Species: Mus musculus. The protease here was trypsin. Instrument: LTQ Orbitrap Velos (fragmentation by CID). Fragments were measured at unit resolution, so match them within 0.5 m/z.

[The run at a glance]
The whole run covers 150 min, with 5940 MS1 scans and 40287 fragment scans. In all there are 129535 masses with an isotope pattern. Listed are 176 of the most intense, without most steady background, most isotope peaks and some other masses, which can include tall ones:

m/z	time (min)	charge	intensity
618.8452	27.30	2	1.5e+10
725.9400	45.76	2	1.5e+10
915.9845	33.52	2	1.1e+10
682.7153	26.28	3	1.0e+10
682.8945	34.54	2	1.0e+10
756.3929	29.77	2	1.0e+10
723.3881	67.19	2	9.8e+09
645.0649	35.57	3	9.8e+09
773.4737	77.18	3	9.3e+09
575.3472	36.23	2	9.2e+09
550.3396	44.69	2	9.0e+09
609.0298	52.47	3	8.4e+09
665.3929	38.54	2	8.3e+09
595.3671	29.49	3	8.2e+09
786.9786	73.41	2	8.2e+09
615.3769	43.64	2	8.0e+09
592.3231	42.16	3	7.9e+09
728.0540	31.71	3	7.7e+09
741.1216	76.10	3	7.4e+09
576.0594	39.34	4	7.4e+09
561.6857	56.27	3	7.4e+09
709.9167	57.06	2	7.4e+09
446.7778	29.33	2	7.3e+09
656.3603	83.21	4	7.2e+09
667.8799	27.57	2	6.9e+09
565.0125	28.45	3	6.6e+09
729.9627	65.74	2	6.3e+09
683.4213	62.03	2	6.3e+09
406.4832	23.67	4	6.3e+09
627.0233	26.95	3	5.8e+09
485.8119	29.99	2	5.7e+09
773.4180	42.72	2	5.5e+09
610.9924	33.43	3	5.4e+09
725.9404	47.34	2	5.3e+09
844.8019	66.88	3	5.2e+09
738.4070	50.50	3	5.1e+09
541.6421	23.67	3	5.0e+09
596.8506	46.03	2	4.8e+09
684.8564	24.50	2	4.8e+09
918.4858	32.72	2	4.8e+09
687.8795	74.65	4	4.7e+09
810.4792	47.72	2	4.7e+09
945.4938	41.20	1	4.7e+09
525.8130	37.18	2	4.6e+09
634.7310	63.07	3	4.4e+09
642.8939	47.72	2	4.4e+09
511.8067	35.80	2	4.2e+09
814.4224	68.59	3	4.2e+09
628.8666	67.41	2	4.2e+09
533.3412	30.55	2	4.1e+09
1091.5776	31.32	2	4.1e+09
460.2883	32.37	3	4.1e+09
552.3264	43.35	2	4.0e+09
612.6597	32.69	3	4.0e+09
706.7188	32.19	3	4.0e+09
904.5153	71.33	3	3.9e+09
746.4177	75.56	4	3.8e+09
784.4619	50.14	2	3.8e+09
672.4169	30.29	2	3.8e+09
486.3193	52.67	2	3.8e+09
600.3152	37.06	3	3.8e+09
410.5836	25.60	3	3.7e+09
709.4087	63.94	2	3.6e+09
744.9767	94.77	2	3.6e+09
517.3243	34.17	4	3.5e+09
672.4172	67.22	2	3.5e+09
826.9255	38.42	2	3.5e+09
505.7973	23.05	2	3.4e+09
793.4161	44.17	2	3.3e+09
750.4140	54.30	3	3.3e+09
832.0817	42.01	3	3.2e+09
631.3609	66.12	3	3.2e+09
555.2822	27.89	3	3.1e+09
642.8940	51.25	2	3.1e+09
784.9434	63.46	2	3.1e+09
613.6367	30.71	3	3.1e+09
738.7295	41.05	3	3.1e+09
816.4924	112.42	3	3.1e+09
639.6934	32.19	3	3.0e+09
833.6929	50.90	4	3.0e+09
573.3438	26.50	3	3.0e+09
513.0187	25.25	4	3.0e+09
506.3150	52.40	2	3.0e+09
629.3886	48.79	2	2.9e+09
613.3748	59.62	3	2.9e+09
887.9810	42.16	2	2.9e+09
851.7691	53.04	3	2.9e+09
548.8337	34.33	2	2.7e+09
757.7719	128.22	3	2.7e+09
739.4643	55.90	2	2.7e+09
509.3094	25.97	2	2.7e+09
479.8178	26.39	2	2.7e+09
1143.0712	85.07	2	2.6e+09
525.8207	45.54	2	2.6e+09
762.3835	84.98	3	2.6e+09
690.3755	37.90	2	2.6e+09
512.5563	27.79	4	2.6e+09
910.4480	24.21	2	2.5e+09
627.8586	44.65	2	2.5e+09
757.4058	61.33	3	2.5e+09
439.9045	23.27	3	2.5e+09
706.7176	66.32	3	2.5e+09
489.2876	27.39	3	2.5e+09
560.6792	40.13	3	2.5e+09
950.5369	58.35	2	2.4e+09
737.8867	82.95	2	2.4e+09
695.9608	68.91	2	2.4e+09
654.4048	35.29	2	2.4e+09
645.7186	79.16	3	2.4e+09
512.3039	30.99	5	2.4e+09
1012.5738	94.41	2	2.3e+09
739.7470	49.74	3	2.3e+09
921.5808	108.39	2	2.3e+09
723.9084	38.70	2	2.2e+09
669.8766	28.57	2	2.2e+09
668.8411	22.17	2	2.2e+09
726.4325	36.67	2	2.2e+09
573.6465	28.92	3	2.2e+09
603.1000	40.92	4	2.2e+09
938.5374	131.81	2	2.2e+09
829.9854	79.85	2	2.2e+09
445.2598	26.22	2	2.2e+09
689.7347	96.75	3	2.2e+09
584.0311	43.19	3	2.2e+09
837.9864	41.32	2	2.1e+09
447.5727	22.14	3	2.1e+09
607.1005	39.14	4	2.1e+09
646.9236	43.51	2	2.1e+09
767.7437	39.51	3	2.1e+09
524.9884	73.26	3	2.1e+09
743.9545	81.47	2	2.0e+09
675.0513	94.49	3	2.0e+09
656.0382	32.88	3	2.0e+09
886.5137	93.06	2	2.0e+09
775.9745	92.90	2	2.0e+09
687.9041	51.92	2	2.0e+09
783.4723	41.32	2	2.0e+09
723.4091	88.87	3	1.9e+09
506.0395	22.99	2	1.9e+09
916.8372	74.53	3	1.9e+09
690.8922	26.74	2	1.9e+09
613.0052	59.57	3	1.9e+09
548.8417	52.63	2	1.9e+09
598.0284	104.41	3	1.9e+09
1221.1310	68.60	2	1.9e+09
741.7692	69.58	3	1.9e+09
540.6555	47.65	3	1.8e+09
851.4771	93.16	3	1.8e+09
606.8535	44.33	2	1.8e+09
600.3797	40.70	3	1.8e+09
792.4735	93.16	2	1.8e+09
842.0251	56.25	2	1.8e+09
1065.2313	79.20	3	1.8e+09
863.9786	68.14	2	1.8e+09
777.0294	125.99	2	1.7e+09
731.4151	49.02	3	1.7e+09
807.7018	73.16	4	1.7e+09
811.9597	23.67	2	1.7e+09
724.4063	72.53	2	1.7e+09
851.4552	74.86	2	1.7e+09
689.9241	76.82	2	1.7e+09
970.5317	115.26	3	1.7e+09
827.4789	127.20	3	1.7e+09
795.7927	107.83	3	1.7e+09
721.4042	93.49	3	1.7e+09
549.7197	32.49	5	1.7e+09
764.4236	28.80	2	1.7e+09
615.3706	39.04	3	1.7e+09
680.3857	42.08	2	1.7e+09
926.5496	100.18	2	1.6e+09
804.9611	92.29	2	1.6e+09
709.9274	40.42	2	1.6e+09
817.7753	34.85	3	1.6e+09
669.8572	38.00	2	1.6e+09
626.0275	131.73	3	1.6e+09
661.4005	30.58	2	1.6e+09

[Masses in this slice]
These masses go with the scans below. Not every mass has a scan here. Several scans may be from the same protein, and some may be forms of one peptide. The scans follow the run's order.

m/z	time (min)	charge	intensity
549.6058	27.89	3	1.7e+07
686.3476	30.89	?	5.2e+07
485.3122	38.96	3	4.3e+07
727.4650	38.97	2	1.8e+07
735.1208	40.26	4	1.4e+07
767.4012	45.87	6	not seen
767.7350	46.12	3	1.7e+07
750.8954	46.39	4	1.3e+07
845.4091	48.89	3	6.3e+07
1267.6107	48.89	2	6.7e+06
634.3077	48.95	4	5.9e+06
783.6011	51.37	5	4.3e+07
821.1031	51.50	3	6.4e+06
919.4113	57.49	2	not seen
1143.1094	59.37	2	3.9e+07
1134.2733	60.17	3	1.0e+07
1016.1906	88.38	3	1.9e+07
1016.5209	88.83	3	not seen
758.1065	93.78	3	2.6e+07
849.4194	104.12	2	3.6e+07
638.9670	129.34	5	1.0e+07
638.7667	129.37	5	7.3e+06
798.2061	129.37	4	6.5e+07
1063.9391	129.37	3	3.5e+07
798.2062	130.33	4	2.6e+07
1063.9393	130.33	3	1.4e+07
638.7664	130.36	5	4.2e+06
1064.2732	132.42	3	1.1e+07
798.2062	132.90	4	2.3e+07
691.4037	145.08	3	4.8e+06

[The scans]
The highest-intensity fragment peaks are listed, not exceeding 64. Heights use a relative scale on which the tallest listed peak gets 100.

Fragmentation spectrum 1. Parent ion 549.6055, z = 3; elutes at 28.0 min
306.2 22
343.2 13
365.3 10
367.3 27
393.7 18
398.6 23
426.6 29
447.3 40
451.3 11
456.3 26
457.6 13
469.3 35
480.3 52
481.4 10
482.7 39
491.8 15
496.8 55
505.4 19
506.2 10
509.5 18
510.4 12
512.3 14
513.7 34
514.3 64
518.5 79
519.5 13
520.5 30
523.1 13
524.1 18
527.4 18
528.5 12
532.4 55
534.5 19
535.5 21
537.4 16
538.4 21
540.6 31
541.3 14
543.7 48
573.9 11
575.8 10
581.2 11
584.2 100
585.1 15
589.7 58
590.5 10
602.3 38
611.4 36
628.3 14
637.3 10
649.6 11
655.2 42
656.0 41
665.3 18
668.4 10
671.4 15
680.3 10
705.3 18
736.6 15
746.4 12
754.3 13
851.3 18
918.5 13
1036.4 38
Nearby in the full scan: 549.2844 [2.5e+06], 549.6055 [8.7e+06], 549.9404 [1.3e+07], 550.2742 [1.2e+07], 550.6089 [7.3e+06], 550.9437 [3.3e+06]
Marked peaks:
mz,ion
306.2,y2+
367.3,b1+
447.3,b6++
451.3,y3-H2O+
469.3,y3+
480.3,b2+
481.4,b2+ isotope
496.8,b7++
532.4,b8++
543.7,precursor-H2O+++
584.2,y4+
585.1,y4+ isotope
589.7,b9++
611.4,b3+
637.3,y5-H2O+
655.2,y5+
668.4,b4+
671.4,b10++
754.3,y6+
851.3,y7+
1036.4,y9+
Top candidate: (+229.16)-HIMGQN(-17.03)VADYMR
Certainty: 0.75
From: Large ribosomal subunit protein uL18 (Rpl5, P47962), if the peptide is right

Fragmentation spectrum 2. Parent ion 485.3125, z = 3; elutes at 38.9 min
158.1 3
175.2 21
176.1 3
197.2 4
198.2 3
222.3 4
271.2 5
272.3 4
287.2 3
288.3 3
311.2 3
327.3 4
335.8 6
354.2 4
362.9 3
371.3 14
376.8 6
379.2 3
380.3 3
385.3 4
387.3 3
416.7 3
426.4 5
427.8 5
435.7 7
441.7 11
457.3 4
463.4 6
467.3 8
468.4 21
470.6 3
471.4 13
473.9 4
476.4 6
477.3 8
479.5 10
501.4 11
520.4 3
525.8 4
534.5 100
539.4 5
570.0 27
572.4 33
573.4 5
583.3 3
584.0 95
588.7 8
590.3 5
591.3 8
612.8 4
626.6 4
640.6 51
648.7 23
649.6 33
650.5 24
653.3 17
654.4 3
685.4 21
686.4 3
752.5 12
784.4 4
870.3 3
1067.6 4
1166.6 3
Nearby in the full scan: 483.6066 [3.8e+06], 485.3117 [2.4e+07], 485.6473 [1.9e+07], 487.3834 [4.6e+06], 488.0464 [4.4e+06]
Marked peaks:
mz,ion
158.1,y1-NH3+
175.2,y1+
222.3,b2++
271.2,y2-NH3+
287.2,b1+
288.3,y2+
335.8,b4++
385.3,b5++
387.3,y3+
441.7,b6++
468.4,b7-H2O++
477.3,b7++
479.5,precursor-H2O+++
501.4,y4+
534.5,b8++
539.4,b3-NH3+
572.4,y5+
573.4,y5+ isotope
584.0,b9++
640.6,b10++
653.3,b4-NH3+
654.4,b4-NH3+ isotope
685.4,y6+
686.4,y6+ isotope
752.5,b5-NH3+
784.4,y7+
1067.6,b8+
Top candidate: (+229.16)-GRLNVLANVIR
Certainty: 0.99
From: 2-oxoglutarate dehydrogenase complex component E1 (Ogdh, Q60597)

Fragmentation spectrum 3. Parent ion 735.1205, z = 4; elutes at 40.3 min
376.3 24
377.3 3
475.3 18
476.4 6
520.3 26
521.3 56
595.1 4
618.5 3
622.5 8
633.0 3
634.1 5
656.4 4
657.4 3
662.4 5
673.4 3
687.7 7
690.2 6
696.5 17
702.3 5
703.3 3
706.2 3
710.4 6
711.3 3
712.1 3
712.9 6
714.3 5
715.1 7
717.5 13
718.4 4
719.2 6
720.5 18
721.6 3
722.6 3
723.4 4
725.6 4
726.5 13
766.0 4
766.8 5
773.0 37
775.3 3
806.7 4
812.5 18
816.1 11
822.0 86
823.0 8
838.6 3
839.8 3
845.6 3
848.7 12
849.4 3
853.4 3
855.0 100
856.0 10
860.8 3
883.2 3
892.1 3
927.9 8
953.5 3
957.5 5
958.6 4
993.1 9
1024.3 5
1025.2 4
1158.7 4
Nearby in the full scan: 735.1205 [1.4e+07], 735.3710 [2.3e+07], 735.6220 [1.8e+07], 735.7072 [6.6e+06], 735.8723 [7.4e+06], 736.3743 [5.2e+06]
Marked peaks:
mz,ion
376.3,y1+
377.3,y1+ isotope
475.3,y2+
476.4,y2+ isotope
622.5,y3+
720.5,y4-NH3+
721.6,y4-NH3+ isotope
773.0,b20+++
822.0,b21+++
848.7,b14++
855.0,b22+++
892.1,b15++
953.5,y6+
993.1,b17++
1158.7,b20++
Top candidate: (+229.16)-VGHGEPSDRADVVM(+15.99)SMATDDFVK(+229.16)
Certainty: 0.90
Competing matches: (+229.16)-VGHGEPSDRADVVMSM(+15.99)ATDDFVK(+229.16) [0.05]
Positional isomers that this scan does not fully resolve.
From: Hydroxysteroid dehydrogenase-like protein 2 (Hsdl2, Q2TPA8)

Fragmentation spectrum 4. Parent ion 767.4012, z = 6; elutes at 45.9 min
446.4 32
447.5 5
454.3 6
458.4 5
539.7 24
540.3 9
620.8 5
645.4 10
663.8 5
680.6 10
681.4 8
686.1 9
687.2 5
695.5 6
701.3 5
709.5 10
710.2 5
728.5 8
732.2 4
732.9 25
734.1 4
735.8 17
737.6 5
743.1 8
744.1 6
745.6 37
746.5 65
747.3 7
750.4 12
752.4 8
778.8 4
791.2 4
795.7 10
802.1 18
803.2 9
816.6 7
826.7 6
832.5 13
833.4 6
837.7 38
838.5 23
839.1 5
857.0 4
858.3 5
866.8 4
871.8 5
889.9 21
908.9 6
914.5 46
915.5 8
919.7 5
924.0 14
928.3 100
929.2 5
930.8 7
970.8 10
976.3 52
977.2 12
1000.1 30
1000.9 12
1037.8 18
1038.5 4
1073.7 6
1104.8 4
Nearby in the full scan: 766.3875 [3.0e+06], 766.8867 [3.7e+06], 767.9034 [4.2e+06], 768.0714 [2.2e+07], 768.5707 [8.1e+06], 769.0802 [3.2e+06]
Marked peaks:
mz,ion
446.4,y5++
645.4,b7++
728.5,y4+
745.6,b9++
795.7,y15+++
802.1,b10++
837.7,b11++
914.5,y17+++
976.3,y18+++
1000.1,y19+++
1037.8,y20+++
Top candidate: (+229.16)-EAQK(+229.16)YPNAELAWC(+125.05)QEEHK(+229.16)NQGYYDYVK(+229.16)PR
Certainty: 0.99
From: 2-oxoglutarate dehydrogenase complex component E1 (Ogdh, Q60597)

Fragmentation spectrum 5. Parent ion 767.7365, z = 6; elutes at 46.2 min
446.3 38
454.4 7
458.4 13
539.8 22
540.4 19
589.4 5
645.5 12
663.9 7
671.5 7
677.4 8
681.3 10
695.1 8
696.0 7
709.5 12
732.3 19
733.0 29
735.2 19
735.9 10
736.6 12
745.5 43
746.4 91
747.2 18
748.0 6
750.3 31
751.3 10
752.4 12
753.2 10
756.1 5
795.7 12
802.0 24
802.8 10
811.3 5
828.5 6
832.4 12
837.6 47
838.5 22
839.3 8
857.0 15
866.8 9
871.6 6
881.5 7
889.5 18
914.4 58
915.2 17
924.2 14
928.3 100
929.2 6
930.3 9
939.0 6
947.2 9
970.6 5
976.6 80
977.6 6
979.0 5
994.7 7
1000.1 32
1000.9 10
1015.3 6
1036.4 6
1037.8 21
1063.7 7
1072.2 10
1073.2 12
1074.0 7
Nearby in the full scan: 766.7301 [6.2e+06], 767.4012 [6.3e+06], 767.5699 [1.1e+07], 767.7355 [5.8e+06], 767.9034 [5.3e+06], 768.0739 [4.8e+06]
Marked peaks:
mz,ion
446.3,y5++
458.4,b4++
539.8,b5++
645.5,b7++
745.5,b9++
795.7,y15+++
802.0,b10++
837.6,b11++
914.4,y17+++
976.6,y18+++
1000.1,y19+++
1037.8,y20+++
1063.7,y13++
Top candidate: (+229.16)-EAQK(+229.16)YPNAELAWC(+125.05)QEEHK(+229.16)NQGYYDYVK(+229.16)PR with an M+2 precursor
Certainty: 0.98
From: 2-oxoglutarate dehydrogenase complex component E1 (Ogdh, Q60597)

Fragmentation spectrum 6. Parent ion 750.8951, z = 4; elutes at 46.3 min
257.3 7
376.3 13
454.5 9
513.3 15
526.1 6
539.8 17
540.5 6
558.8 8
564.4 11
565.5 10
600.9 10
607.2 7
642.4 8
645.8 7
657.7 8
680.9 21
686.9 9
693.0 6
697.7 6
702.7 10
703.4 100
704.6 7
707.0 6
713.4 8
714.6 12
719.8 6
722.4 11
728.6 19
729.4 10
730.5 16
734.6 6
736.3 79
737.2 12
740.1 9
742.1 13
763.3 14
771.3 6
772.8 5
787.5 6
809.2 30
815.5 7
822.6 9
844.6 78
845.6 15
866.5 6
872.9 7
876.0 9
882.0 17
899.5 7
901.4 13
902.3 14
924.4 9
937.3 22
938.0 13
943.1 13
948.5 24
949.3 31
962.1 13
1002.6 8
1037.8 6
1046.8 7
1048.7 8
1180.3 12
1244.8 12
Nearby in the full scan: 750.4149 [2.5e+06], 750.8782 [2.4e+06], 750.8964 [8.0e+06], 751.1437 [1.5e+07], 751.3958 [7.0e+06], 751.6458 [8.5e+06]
Marked peaks:
mz,ion
257.3,y2++
376.3,y1+
513.3,y2+
539.8,b5++
564.4,y6++
642.4,y3+
680.9,b8++
693.0,y8++
771.3,y4+
809.2,b10++
844.6,b11++
899.5,y5+
962.1,y13++
1180.3,b15++
1244.8,b16++
Top candidate: (+229.16)-EAQK(+229.16)YPNAE(+14.02)LAWC(+125.05)QEEHK(+229.16)
Certainty: 0.85
From: 2-oxoglutarate dehydrogenase complex component E1 (Ogdh, Q60597)

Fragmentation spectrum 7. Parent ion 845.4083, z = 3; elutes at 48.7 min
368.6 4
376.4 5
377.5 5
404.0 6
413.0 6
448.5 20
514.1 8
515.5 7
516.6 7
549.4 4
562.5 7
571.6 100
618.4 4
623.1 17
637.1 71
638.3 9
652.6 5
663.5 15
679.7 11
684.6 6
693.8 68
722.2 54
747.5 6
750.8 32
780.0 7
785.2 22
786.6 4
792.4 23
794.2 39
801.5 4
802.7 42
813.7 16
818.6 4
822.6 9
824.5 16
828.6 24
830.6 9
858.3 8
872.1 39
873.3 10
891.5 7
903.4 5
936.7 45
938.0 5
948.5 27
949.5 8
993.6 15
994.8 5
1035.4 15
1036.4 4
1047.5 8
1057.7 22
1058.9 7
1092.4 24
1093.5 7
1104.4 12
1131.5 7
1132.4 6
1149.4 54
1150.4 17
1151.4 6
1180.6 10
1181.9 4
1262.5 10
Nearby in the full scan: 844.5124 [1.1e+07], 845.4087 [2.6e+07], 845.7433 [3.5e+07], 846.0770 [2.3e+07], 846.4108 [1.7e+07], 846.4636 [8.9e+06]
Marked peaks:
mz,ion
448.5,b7++
514.1,b8++ or y3-NH3+
571.6,b9++
623.1,y11++
824.5,b6+
830.6,b15++
1092.4,y20-H2O++
1131.5,y10+
1132.4,y10+ isotope
Top candidate: (+229.16)-TAIHTAAMDM(+15.99)LGGSGVENQC(+125.05)R with an M+2 precursor
Certainty: 0.85
Competing matches: (+229.16)-TAIHTAAM(+15.99)DMLGGSGVENQC(+125.05)R with an M+2 precursor [0.10]
Positional isomers that this scan does not fully resolve.
From: Hydroxysteroid dehydrogenase-like protein 2 (Hsdl2, Q2TPA8)

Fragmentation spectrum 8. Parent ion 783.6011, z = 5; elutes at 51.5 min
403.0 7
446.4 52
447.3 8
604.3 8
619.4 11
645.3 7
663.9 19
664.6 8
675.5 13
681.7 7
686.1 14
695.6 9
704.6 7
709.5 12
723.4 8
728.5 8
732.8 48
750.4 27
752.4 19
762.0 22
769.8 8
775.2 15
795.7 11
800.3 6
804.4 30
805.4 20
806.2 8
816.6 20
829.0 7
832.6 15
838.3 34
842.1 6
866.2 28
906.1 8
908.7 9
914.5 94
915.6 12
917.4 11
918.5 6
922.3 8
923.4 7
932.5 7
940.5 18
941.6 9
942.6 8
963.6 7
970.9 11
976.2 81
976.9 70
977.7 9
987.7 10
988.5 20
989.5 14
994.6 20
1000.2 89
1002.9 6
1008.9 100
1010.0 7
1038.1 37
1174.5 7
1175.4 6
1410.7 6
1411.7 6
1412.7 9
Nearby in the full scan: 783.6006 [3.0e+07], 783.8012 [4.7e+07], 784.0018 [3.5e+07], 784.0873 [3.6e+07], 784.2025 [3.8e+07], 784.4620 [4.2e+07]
Relative to scan 4, the neutral mass is about 685.39 Da lighter. Shared peaks include scan 4's y4+, y5++, y15+++, y17+++, y18+++ and y19+++.
Marked peaks:
mz,ion
446.4,y5++
604.3,b3+
663.9,y12+++
675.5,b4+
695.6,y9++
709.5,y13+++
728.5,y4+
762.0,b14+++
795.7,y15+++
804.4,b5+
816.6,y11++
838.3,y16+++
914.5,y17+++
917.4,b6+
918.5,b6+ isotope
963.6,b13++
976.2,y18+++
988.5,b7+
989.5,b7+ isotope
1000.2,y19+++
1008.9,b20+++
Top candidate: (+229.16)-YPNAELAWC(+125.05)QEEHK(+229.16)NQGYYDYVK(+229.16)PR
Certainty: 0.99
From: 2-oxoglutarate dehydrogenase complex component E1 (Ogdh, Q60597)

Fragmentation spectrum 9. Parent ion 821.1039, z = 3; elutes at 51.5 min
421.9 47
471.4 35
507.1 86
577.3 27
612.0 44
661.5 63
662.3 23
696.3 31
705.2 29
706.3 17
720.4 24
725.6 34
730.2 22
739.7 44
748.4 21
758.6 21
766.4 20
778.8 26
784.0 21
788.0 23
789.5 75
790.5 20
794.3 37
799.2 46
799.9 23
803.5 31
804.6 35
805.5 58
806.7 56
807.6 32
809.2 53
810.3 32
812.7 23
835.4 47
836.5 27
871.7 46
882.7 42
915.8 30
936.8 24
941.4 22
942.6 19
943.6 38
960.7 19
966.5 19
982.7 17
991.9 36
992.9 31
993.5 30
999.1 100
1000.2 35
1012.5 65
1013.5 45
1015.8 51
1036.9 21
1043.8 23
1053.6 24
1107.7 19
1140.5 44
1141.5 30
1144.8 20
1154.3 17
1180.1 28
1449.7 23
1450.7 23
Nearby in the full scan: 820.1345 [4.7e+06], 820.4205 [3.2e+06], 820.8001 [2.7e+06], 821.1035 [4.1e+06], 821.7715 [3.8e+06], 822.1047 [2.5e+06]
Marked peaks:
mz,ion
421.9,b5++
471.4,b6++
577.3,y3+
612.0,b9++
661.5,b10++
705.2,b4+ or b11++
720.4,y4+
725.6,y11++
748.4,b12++
835.4,y5+
836.5,y5+ isotope
871.7,b14++
941.4,b6+
943.6,y15++
966.5,y6+
1012.5,b7+
1013.5,b7+ isotope
1043.8,b17++
1053.6,y7+
1140.5,y8+
1141.5,y8+ isotope
1449.7,y11+
1450.7,y11+ isotope
Top candidate: (+229.16)-FAQEHVAPLVSSMDE(+14.02)NSK(+229.16)
Certainty: 0.85
From: Short/branched chain specific acyl-CoA dehydrogenase, mitochondrial (Acadsb, Q9DBL1)

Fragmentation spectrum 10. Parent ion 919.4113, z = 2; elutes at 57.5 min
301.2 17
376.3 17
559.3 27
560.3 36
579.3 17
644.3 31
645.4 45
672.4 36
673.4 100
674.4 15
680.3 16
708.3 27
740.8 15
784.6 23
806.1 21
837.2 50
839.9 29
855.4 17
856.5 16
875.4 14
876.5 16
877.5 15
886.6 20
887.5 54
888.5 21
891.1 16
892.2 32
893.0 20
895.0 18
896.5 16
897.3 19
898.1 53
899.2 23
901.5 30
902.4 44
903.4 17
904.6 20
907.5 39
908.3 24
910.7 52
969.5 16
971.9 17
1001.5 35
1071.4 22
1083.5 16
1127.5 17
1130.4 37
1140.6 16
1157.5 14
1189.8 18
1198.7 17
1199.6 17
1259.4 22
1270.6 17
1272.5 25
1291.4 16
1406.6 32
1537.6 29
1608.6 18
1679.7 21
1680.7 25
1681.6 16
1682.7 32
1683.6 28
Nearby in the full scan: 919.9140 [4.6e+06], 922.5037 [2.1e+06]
Marked peaks:
mz,ion
301.2,b1+
579.3,b3+
680.3,y4+ or a4+
708.3,b4+
837.2,b5+
910.7,precursor-H2O++
1001.5,y7+
1071.4,b7+
1130.4,y8+
1140.6,b8-H2O+
1259.4,y9+
1272.5,b9+
1406.6,y10+
1537.6,y11+
Top candidate: (+229.16)-AMFEEAYSNYC(+125.05)R
Certainty: 0.99
From: Atypical kinase COQ8A, mitochondrial (Coq8a, Q60936)

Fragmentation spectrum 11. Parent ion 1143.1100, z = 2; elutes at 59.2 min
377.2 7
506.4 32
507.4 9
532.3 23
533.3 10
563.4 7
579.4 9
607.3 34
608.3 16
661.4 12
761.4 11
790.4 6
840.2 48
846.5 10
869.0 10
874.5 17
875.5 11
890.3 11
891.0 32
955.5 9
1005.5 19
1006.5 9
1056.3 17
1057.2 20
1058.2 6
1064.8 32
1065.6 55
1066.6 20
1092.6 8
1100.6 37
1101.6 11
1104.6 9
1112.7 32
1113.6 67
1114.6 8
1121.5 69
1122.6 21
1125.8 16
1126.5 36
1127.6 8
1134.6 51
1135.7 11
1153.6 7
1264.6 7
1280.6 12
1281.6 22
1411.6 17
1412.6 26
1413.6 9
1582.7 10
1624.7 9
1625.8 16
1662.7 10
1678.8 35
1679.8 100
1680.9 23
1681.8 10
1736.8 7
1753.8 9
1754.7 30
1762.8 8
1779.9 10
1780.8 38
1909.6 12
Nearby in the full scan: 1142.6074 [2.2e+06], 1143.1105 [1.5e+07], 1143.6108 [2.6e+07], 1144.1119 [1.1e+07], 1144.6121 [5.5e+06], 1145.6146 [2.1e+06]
Marked peaks:
mz,ion
377.2,b1+
506.4,b2+
507.4,b2+ isotope
532.3,y2+
533.3,y2+ isotope
579.4,a3+
607.3,b3+
608.3,b3+ isotope
661.4,y3+
761.4,b5+
790.4,y4+
840.2,y12++
846.5,a6+
874.5,b6+
875.5,b6+ isotope
1005.5,y6+ or b7+
1280.6,y8+ or b9+
1411.6,y9+
1624.7,b12+
1678.8,y12+
1736.8,b13-NH3+
1753.8,b13+
1762.8,y13-NH3+
1779.9,y13+
Top candidate: (+229.16)-FETPGIMQFTNEEK(+229.16)R
Certainty: 0.99
From: 2-oxoglutarate dehydrogenase complex component E1 (Ogdh, Q60597)

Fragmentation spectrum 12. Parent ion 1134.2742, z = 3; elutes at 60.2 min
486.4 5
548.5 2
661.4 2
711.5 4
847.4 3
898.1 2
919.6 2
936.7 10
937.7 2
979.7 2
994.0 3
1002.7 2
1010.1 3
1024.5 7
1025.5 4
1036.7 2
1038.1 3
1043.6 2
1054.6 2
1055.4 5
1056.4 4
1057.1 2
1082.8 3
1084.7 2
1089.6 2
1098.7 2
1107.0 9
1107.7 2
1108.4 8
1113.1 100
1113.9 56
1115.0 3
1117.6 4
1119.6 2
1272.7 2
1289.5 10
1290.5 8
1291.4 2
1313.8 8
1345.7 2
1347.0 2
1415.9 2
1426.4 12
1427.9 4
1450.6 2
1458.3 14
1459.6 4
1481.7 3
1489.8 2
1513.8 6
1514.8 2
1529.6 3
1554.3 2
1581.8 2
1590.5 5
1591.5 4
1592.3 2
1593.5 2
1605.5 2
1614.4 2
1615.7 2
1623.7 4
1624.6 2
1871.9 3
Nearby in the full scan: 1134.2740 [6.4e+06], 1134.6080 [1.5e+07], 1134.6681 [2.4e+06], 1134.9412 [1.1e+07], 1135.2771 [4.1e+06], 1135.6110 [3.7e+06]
Marked peaks:
mz,ion
486.4,b2+
936.7,y14++
1054.6,b7+
1055.4,y9+
1289.5,y11+
1290.5,y11+ isotope
1345.7,y21++
1458.3,y23++
1489.8,b22++
1529.6,b11+
1871.9,y14+
Top candidate: (+229.16)-QQPQPFVQSM(+15.99)LPQK(+229.16)PHFGAVEETFR
Certainty: 0.90
From: Hydroxysteroid dehydrogenase-like protein 2 (Hsdl2, Q2TPA8)

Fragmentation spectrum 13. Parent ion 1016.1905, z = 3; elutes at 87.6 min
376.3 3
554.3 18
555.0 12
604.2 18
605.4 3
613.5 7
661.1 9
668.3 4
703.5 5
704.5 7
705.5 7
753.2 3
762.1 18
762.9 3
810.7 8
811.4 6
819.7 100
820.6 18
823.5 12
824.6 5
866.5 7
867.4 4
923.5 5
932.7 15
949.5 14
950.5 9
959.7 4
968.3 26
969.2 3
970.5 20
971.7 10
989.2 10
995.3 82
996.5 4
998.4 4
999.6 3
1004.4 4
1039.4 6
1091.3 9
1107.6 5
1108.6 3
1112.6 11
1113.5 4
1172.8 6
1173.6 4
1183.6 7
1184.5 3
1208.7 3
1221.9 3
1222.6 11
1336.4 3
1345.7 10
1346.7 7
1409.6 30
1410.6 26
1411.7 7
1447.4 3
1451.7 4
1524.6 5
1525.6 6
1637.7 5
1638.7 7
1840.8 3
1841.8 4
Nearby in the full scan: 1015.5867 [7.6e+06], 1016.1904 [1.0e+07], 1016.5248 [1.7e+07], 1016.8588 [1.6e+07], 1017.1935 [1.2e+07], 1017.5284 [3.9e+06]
Marked peaks:
mz,ion
376.3,y1+
554.3,b8++
604.2,y2+
605.4,y2+ isotope
613.5,b4+
661.1,b10++
703.5,y3+
704.5,b11++
705.5,y9++
762.1,b12++
819.7,b13++
823.5,b6+
824.6,b6+ isotope
866.5,y4+
867.4,y4+ isotope
923.5,b15-H2O++
932.7,b15++
968.3,b16++
970.5,b7+ or y14++
1091.3,b18++
1107.6,b8+
1108.6,b8+ isotope
1112.6,y6+ or y16++
1172.8,b19++
1183.6,y7+
1184.5,y7+ isotope
1208.7,y18-H2O++
1409.6,y9+
1410.6,y9+ isotope
1524.6,y10+
1525.6,y10+ isotope
1637.7,b13+
1840.8,y13+
1841.8,y13+ isotope
Top candidate: (+229.16)-VVNAPIFHVNSDDPEAVM(+15.99)YVC(+125.05)K(+229.16)
Certainty: 0.99
From: 2-oxoglutarate dehydrogenase complex component E1 (Ogdh, Q60597)

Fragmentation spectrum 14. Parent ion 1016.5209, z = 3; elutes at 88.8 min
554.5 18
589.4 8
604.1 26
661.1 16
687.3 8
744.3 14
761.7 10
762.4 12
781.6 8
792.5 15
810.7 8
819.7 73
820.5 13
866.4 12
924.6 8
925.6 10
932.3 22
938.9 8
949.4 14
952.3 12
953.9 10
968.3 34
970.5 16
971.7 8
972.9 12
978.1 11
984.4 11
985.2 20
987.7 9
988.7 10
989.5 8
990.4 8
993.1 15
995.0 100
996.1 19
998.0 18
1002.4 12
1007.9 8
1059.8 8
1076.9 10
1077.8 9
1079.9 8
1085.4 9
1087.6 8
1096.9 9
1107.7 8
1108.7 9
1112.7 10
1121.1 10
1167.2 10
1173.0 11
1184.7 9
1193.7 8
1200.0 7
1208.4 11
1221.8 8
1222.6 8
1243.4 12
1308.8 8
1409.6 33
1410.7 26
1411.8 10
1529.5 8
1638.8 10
Marked peaks:
mz,ion
554.5,b8++
604.1,y2+ or b9++
762.4,b12++
819.7,b13++
866.4,y4+
968.3,b16++
970.5,b7+
971.7,b7+ isotope
1107.7,b8+
1112.7,y6+ or y16++
1173.0,b19++
1409.6,y9+
1410.7,y9+ isotope
1638.8,b13+
Top candidate: (+229.16)-VVNAPIFHVN(+0.98)SDDPEAVM(+15.99)YVC(+125.05)K(+229.16)
Certainty: 0.15
Competing matches: (+229.16)-VVNAPIFHVNSDDPEAVM(+15.99)YVC(+125.05)K(+229.16) with an M+1 precursor [0.15]
The extra dalton could be deamidation or an isotope peak.
From: 2-oxoglutarate dehydrogenase complex component E1 (Ogdh, Q60597), if the peptide is right

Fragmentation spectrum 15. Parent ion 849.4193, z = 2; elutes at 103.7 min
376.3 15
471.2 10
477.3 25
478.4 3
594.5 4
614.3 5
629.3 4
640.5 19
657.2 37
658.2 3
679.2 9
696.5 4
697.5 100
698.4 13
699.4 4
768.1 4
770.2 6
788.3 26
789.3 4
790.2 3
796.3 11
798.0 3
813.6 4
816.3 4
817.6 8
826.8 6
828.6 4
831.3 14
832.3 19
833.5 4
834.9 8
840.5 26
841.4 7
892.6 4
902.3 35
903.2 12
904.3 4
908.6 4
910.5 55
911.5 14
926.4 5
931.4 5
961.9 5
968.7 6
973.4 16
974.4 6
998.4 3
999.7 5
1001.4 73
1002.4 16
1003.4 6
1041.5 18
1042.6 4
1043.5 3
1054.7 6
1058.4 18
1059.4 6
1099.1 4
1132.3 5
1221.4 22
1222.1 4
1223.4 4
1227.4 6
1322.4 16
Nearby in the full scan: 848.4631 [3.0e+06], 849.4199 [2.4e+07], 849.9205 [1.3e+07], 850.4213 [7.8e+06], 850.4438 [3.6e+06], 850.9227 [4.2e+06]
Marked peaks:
mz,ion
376.3,y1+
471.2,b3+
477.3,y2+
478.4,y2+ isotope
614.3,y9++
629.3,a4+
640.5,y3+
657.2,b4+
658.2,b4+ isotope
679.2,y10++ or y4-H2O+
697.5,y4+
698.4,y4+ isotope
770.2,b5-H2O+
788.3,b5+
789.3,b5+ isotope
796.3,y5+
840.5,precursor-H2O++
892.6,y7-H2O+
902.3,b7+
903.2,b7+ isotope
910.5,y7+
911.5,y7+ isotope
973.4,a8+
1001.4,b8+
1002.4,b8+ isotope
1041.5,y8+
1042.6,y8+ isotope
1058.4,b9+
1059.4,b9+ isotope
1221.4,b10+
1322.4,b11+
Top candidate: C(+125.05)IEWMGGVGYTK(+229.16)
Certainty: 0.99
From: Short/branched chain specific acyl-CoA dehydrogenase, mitochondrial (Acadsb, Q9DBL1)

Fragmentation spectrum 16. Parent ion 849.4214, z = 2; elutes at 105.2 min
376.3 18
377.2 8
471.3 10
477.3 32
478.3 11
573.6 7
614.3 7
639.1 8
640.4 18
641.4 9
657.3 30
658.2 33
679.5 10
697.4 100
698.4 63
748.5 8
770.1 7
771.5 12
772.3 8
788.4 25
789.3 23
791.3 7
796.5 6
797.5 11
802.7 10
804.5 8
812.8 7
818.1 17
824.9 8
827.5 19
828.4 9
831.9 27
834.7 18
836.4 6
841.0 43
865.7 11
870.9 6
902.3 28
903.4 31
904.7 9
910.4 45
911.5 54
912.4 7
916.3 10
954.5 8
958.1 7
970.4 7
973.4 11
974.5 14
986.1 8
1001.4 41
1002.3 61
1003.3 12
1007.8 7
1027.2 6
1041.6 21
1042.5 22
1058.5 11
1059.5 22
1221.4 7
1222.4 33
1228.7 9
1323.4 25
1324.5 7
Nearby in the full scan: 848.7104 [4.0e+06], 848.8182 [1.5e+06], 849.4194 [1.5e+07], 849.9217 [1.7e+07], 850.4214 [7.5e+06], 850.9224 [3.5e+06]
The same precursor as scan 15, but 2 min later. Recurring here: that scan's y1+, y2+, y3+, y4+, y5+, y7+, y8+ and y9++.
Marked peaks:
mz,ion
376.3,y1+
471.3,b3+
477.3,y2+
478.3,y2+ isotope
614.3,y9++
640.4,y3+
641.4,y3+ isotope
657.3,b4+
697.4,y4+
788.4,b5+
796.5,y5+
836.4,y6-NH3+
902.3,b7+
910.4,y7+
973.4,a8+
1001.4,b8+
1041.6,y8+
1058.5,b9+
1221.4,b10+
Top candidate: C(+125.05)IEWMGGVGYTK(+229.16)
Certainty: 0.99
From: Short/branched chain specific acyl-CoA dehydrogenase, mitochondrial (Acadsb, Q9DBL1)

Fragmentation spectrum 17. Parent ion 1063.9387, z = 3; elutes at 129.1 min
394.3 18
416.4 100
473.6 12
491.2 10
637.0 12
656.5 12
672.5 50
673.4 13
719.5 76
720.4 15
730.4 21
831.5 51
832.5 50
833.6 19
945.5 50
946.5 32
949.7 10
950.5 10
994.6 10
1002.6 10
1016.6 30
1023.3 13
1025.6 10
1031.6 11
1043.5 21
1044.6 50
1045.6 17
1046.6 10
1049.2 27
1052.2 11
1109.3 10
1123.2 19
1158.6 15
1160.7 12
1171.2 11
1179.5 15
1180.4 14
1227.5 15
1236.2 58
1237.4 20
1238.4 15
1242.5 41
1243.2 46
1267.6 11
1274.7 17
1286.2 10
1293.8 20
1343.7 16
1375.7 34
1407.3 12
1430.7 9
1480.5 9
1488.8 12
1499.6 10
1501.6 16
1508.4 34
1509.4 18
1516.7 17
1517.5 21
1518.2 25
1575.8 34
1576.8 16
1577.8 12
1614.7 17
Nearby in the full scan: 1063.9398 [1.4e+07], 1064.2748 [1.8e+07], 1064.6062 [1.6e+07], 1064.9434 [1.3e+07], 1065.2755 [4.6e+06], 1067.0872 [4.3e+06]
Marked peaks:
mz,ion
416.4,y5++
491.2,b3+
719.5,b5+
720.4,b5+ isotope
730.4,y4+
831.5,y5+
945.5,b7+
946.5,y6+
949.7,b17-H2O++
1016.6,y17++
1044.6,b8+
1045.6,b8+ isotope
1123.2,y19++
1158.6,b9+
1160.7,y8+
1236.2,y21++
1274.7,y9+
1293.8,y22++
1343.7,b11+
1375.7,y10+
1407.3,y25++
1430.7,b12+
1488.8,y11+
1501.6,b13+
1508.4,b25++
1575.8,y12+
1576.8,y12+ isotope
1614.7,b14+
Top candidate: (+229.16)-FGGIDILVNNASAISLTNTLDTPTK(+229.16)R
Certainty: 0.99
From: Hydroxysteroid dehydrogenase-like protein 2 (Hsdl2, Q2TPA8)

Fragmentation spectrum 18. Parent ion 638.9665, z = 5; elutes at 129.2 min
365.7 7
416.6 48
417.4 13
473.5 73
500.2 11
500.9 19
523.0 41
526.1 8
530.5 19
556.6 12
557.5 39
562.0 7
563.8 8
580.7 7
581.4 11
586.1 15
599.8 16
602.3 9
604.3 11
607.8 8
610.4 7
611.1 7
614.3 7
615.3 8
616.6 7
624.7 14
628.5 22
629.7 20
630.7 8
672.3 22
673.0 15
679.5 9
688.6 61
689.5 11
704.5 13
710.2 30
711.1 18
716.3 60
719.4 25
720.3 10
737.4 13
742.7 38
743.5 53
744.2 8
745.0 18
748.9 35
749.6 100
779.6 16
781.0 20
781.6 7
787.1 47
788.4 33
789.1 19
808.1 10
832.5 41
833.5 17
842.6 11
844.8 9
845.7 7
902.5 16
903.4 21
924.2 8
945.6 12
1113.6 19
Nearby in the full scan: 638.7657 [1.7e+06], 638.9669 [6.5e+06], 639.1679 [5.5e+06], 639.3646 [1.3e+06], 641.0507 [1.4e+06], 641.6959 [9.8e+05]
Marked peaks:
mz,ion
365.7,y4++
530.5,y7++
580.7,y8++
604.3,b4+
615.3,y3-H2O+
688.6,y10++
716.3,y18+++
719.4,b5+
720.3,b5+ isotope
742.7,b13-H2O++
745.0,y11++
787.1,y20+++
788.4,y12++
808.1,b14++
832.5,b6+
833.5,b6+ isotope
842.6,b15-H2O++
844.8,y13++
924.2,y15++
945.6,b7+
Top candidate: (+229.16)-FGGIDILVNNASAISLTNTLDTPTK(+229.16)R with an M+1 precursor
Certainty: 0.90
From: Hydroxysteroid dehydrogenase-like protein 2 (Hsdl2, Q2TPA8)

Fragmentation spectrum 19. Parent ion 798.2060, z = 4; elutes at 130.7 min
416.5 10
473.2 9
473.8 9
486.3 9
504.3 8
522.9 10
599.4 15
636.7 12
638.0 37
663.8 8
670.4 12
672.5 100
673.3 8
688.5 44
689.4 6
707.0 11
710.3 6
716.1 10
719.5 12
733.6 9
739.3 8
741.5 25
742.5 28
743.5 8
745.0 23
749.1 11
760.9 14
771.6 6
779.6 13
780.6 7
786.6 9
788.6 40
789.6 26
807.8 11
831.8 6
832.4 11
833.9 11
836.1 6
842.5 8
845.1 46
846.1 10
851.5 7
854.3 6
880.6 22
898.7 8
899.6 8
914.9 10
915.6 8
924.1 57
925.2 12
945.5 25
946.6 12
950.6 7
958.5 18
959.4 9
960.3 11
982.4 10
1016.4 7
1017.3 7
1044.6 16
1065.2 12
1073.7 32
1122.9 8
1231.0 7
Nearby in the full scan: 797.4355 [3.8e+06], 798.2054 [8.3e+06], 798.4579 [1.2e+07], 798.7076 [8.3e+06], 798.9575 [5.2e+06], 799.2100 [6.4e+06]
The same neutral mass as scan 17, at another charge, but 2 min later. The peaks in common include scan 17's b5+, b7+ and b8+.
Marked peaks:
mz,ion
638.0,y9++
688.5,y10++
716.1,b12++ or y18+++
719.5,b5+
742.5,b13-H2O++
745.0,y11++
788.6,y12++
807.8,b14++
832.4,b6+
836.1,y13-H2O++
842.5,b15-H2O++
845.1,y13++
851.5,b15++
880.6,y14++
924.1,y15++
945.5,b7+
958.5,b17++
1044.6,b8+
1073.7,y18++
Top candidate: (+229.16)-FGGIDILVNNASAISLTNTLDTPTK(+229.16)R
Certainty: 0.99
From: Hydroxysteroid dehydrogenase-like protein 2 (Hsdl2, Q2TPA8)

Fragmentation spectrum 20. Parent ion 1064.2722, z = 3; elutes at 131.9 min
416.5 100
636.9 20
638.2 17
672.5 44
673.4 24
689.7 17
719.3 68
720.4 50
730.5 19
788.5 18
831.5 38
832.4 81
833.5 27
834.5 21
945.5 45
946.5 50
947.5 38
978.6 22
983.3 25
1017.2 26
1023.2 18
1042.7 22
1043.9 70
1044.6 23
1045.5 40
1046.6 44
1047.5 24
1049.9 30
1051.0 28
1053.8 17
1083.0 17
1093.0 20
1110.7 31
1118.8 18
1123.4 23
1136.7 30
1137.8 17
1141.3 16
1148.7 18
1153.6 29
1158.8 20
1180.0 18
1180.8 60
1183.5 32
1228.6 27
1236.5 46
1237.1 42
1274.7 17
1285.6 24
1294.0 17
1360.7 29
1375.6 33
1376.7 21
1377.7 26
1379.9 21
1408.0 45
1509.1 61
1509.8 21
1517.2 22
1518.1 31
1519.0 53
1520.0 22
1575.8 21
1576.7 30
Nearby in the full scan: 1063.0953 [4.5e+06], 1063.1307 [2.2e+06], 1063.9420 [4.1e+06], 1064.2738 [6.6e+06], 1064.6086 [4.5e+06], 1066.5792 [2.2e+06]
Marked peaks:
mz,ion
636.9,b10++
719.3,b5+
730.5,y4+
788.5,y12++
831.5,y5+
832.4,b6+
833.5,b6+ isotope
945.5,b7+
946.5,y6+
947.5,y6+ isotope
1044.6,b8+
1123.4,y19++
1180.0,b21++ or y20++
1236.5,y21++
1274.7,y9+
1294.0,y22++
1375.6,y10+
1376.7,y10+ isotope
1575.8,y12+
Top candidate: (+229.16)-FGGIDILVNNASAISLTNTLDTPTK(+229.16)R with an M+1 precursor
Certainty: 0.50
Competing matches: (+229.16)-FGGIDILVNN(+0.98)ASAISLTNTLDTPTK(+229.16)R [0.10]; (+229.16)-FGGIDILVNNASAISLTN(+0.98)TLDTPTK(+229.16)R [0.10]
From: Hydroxysteroid dehydrogenase-like protein 2 (Hsdl2, Q2TPA8), if the peptide is right

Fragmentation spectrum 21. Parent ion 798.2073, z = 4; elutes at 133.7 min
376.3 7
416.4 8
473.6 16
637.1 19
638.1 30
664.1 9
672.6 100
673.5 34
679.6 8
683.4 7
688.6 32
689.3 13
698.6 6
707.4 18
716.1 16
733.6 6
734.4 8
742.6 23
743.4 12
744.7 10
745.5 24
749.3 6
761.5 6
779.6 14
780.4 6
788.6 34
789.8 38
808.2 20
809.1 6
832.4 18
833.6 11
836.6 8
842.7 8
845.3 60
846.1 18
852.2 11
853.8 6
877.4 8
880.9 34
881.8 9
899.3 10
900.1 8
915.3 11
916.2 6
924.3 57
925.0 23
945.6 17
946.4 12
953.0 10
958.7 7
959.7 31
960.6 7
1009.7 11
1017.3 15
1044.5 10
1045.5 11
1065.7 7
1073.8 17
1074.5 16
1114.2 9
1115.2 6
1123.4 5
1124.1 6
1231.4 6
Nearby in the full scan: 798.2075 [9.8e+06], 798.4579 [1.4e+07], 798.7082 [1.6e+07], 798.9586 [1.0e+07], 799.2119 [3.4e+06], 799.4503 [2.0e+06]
The same precursor as scan 19, but 3 min later. Shared peaks include that scan's b17++, y9++, y10++, y12++, y13++, y14++, y15++ and y18++.
Marked peaks:
mz,ion
638.1,y9++
688.6,y10++
716.1,b12++ or y18+++
742.6,b13-H2O++
749.3,y19+++
788.6,y12++
808.2,b14++
832.4,b6+
833.6,b6+ isotope
842.7,b15-H2O++
845.3,y13++
880.9,y14++
899.3,b16-H2O++
915.3,y15-H2O++
924.3,y15++
945.6,b7+
958.7,b17++
959.7,y16++
1044.5,b8+
1073.8,y18++
1123.4,y19++
Top candidate: (+229.16)-FGGIDILVNNASAISLTNTLDTPTK(+229.16)R
Certainty: 0.99
From: Hydroxysteroid dehydrogenase-like protein 2 (Hsdl2, Q2TPA8)

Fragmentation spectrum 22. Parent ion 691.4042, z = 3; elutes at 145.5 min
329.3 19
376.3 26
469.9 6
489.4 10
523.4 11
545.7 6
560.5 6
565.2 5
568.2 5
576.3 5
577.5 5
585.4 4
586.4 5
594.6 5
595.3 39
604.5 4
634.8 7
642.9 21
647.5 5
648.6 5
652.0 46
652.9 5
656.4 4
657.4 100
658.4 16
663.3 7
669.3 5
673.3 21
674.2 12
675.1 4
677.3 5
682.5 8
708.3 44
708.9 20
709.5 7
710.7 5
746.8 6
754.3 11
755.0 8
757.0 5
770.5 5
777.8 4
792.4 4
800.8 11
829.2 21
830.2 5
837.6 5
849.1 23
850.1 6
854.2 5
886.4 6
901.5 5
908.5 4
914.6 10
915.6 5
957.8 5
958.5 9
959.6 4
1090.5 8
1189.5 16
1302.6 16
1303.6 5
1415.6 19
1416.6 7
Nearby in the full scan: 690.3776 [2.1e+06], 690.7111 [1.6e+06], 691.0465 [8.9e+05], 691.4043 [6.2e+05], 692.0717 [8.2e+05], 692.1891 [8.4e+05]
Marked peaks:
mz,ion
329.3,y4++
376.3,y1+
489.4,y2+
545.7,b7++
560.5,y3+
586.4,b8-H2O++
595.3,b8++
642.9,b9-H2O++
652.0,b9++
657.4,y4+
708.3,b10++
757.0,b11++
770.5,y5+
792.4,b12++
1090.5,b7+
1189.5,b8+
1302.6,b9+
1303.6,b9+ isotope
1415.6,b10+
1416.6,b10+ isotope
Top candidate: (+229.16)-FGLEGC(+125.05)EVLIPALK(+229.16)
Certainty: 0.99
From: 2-oxoglutarate dehydrogenase complex component E1 (Ogdh, Q60597)

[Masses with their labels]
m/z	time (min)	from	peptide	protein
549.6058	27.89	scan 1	(+229.16)-HIMGQN(-17.03)VADYMR (uncertain)	Rpl5, if the peptide is right
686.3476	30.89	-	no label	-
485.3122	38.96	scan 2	(+229.16)-GRLNVLANVIR	Ogdh
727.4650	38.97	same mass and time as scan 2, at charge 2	(+229.16)-GRLNVLANVIR	Ogdh
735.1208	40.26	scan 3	(+229.16)-VGHGEPSDRADVVM(+15.99)SMATDDFVK(+229.16) (site uncertain)	Hsdl2
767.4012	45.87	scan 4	(+229.16)-EAQK(+229.16)YPNAELAWC(+125.05)QEEHK(+229.16)NQGYYDYVK(+229.16)PR	Ogdh
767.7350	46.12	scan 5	(+229.16)-EAQK(+229.16)YPNAELAWC(+125.05)QEEHK(+229.16)NQGYYDYVK(+229.16)PR with an M+2 precursor	Ogdh
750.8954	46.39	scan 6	(+229.16)-EAQK(+229.16)YPNAE(+14.02)LAWC(+125.05)QEEHK(+229.16)	Ogdh
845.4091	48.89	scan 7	(+229.16)-TAIHTAAMDM(+15.99)LGGSGVENQC(+125.05)R with an M+2 precursor (site uncertain)	Hsdl2
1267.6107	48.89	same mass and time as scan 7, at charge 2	(+229.16)-TAIHTAAMDM(+15.99)LGGSGVENQC(+125.05)R with an M+2 precursor (site uncertain)	Hsdl2
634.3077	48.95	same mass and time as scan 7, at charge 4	(+229.16)-TAIHTAAMDM(+15.99)LGGSGVENQC(+125.05)R with an M+2 precursor (site uncertain)	Hsdl2
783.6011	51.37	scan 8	(+229.16)-YPNAELAWC(+125.05)QEEHK(+229.16)NQGYYDYVK(+229.16)PR	Ogdh
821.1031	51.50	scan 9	(+229.16)-FAQEHVAPLVSSMDE(+14.02)NSK(+229.16)	Acadsb
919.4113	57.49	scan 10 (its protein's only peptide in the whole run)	(+229.16)-AMFEEAYSNYC(+125.05)R	Coq8a (rests on one peptide)
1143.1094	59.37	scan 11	(+229.16)-FETPGIMQFTNEEK(+229.16)R	Ogdh
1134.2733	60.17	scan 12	(+229.16)-QQPQPFVQSM(+15.99)LPQK(+229.16)PHFGAVEETFR	Hsdl2
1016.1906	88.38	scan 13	(+229.16)-VVNAPIFHVNSDDPEAVM(+15.99)YVC(+125.05)K(+229.16)	Ogdh
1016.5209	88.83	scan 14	(+229.16)-VVNAPIFHVN(+0.98)SDDPEAVM(+15.99)YVC(+125.05)K(+229.16) (only a guess)	Ogdh, if the peptide is right
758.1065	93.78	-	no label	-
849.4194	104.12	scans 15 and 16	C(+125.05)IEWMGGVGYTK(+229.16)	Acadsb
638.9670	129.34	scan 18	(+229.16)-FGGIDILVNNASAISLTNTLDTPTK(+229.16)R with an M+1 precursor	Hsdl2
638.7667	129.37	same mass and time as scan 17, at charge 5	(+229.16)-FGGIDILVNNASAISLTNTLDTPTK(+229.16)R	Hsdl2
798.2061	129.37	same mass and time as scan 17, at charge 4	(+229.16)-FGGIDILVNNASAISLTNTLDTPTK(+229.16)R	Hsdl2
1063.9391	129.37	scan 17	(+229.16)-FGGIDILVNNASAISLTNTLDTPTK(+229.16)R	Hsdl2
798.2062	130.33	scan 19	(+229.16)-FGGIDILVNNASAISLTNTLDTPTK(+229.16)R	Hsdl2
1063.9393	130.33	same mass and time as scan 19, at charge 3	(+229.16)-FGGIDILVNNASAISLTNTLDTPTK(+229.16)R	Hsdl2
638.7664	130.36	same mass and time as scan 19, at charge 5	(+229.16)-FGGIDILVNNASAISLTNTLDTPTK(+229.16)R	Hsdl2
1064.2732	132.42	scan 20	(+229.16)-FGGIDILVNNASAISLTNTLDTPTK(+229.16)R with an M+1 precursor (uncertain)	Hsdl2, if the peptide is right
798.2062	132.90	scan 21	(+229.16)-FGGIDILVNNASAISLTNTLDTPTK(+229.16)R	Hsdl2
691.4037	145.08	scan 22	(+229.16)-FGLEGC(+125.05)EVLIPALK(+229.16)	Ogdh

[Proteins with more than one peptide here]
- Scans 2, 4, 5, 6, 8, 11, 13 and 22: 7 peptides of 2-oxoglutarate dehydrogenase complex component E1 (Ogdh, Q60597). These scans cover residues 238-252, 278-291, 313-323, 467-488 and 944-972 of its 1023 residues. Scan 14 may belong here too.
- Scans 3, 7, 12, 17, 18, 19 and 21: 4 peptides of Hydroxysteroid dehydrogenase-like protein 2 (Hsdl2, Q2TPA8). These scans cover residues 92-117, 199-219, 363-387 and 428-450 of its 490 residues. Scan 20 may belong here too.
- Scans 9, 15 and 16: 2 peptides of Short/branched chain specific acyl-CoA dehydrogenase, mitochondrial (Acadsb, Q9DBL1). These scans cover residues 71-88 and 385-396 of its 432 residues.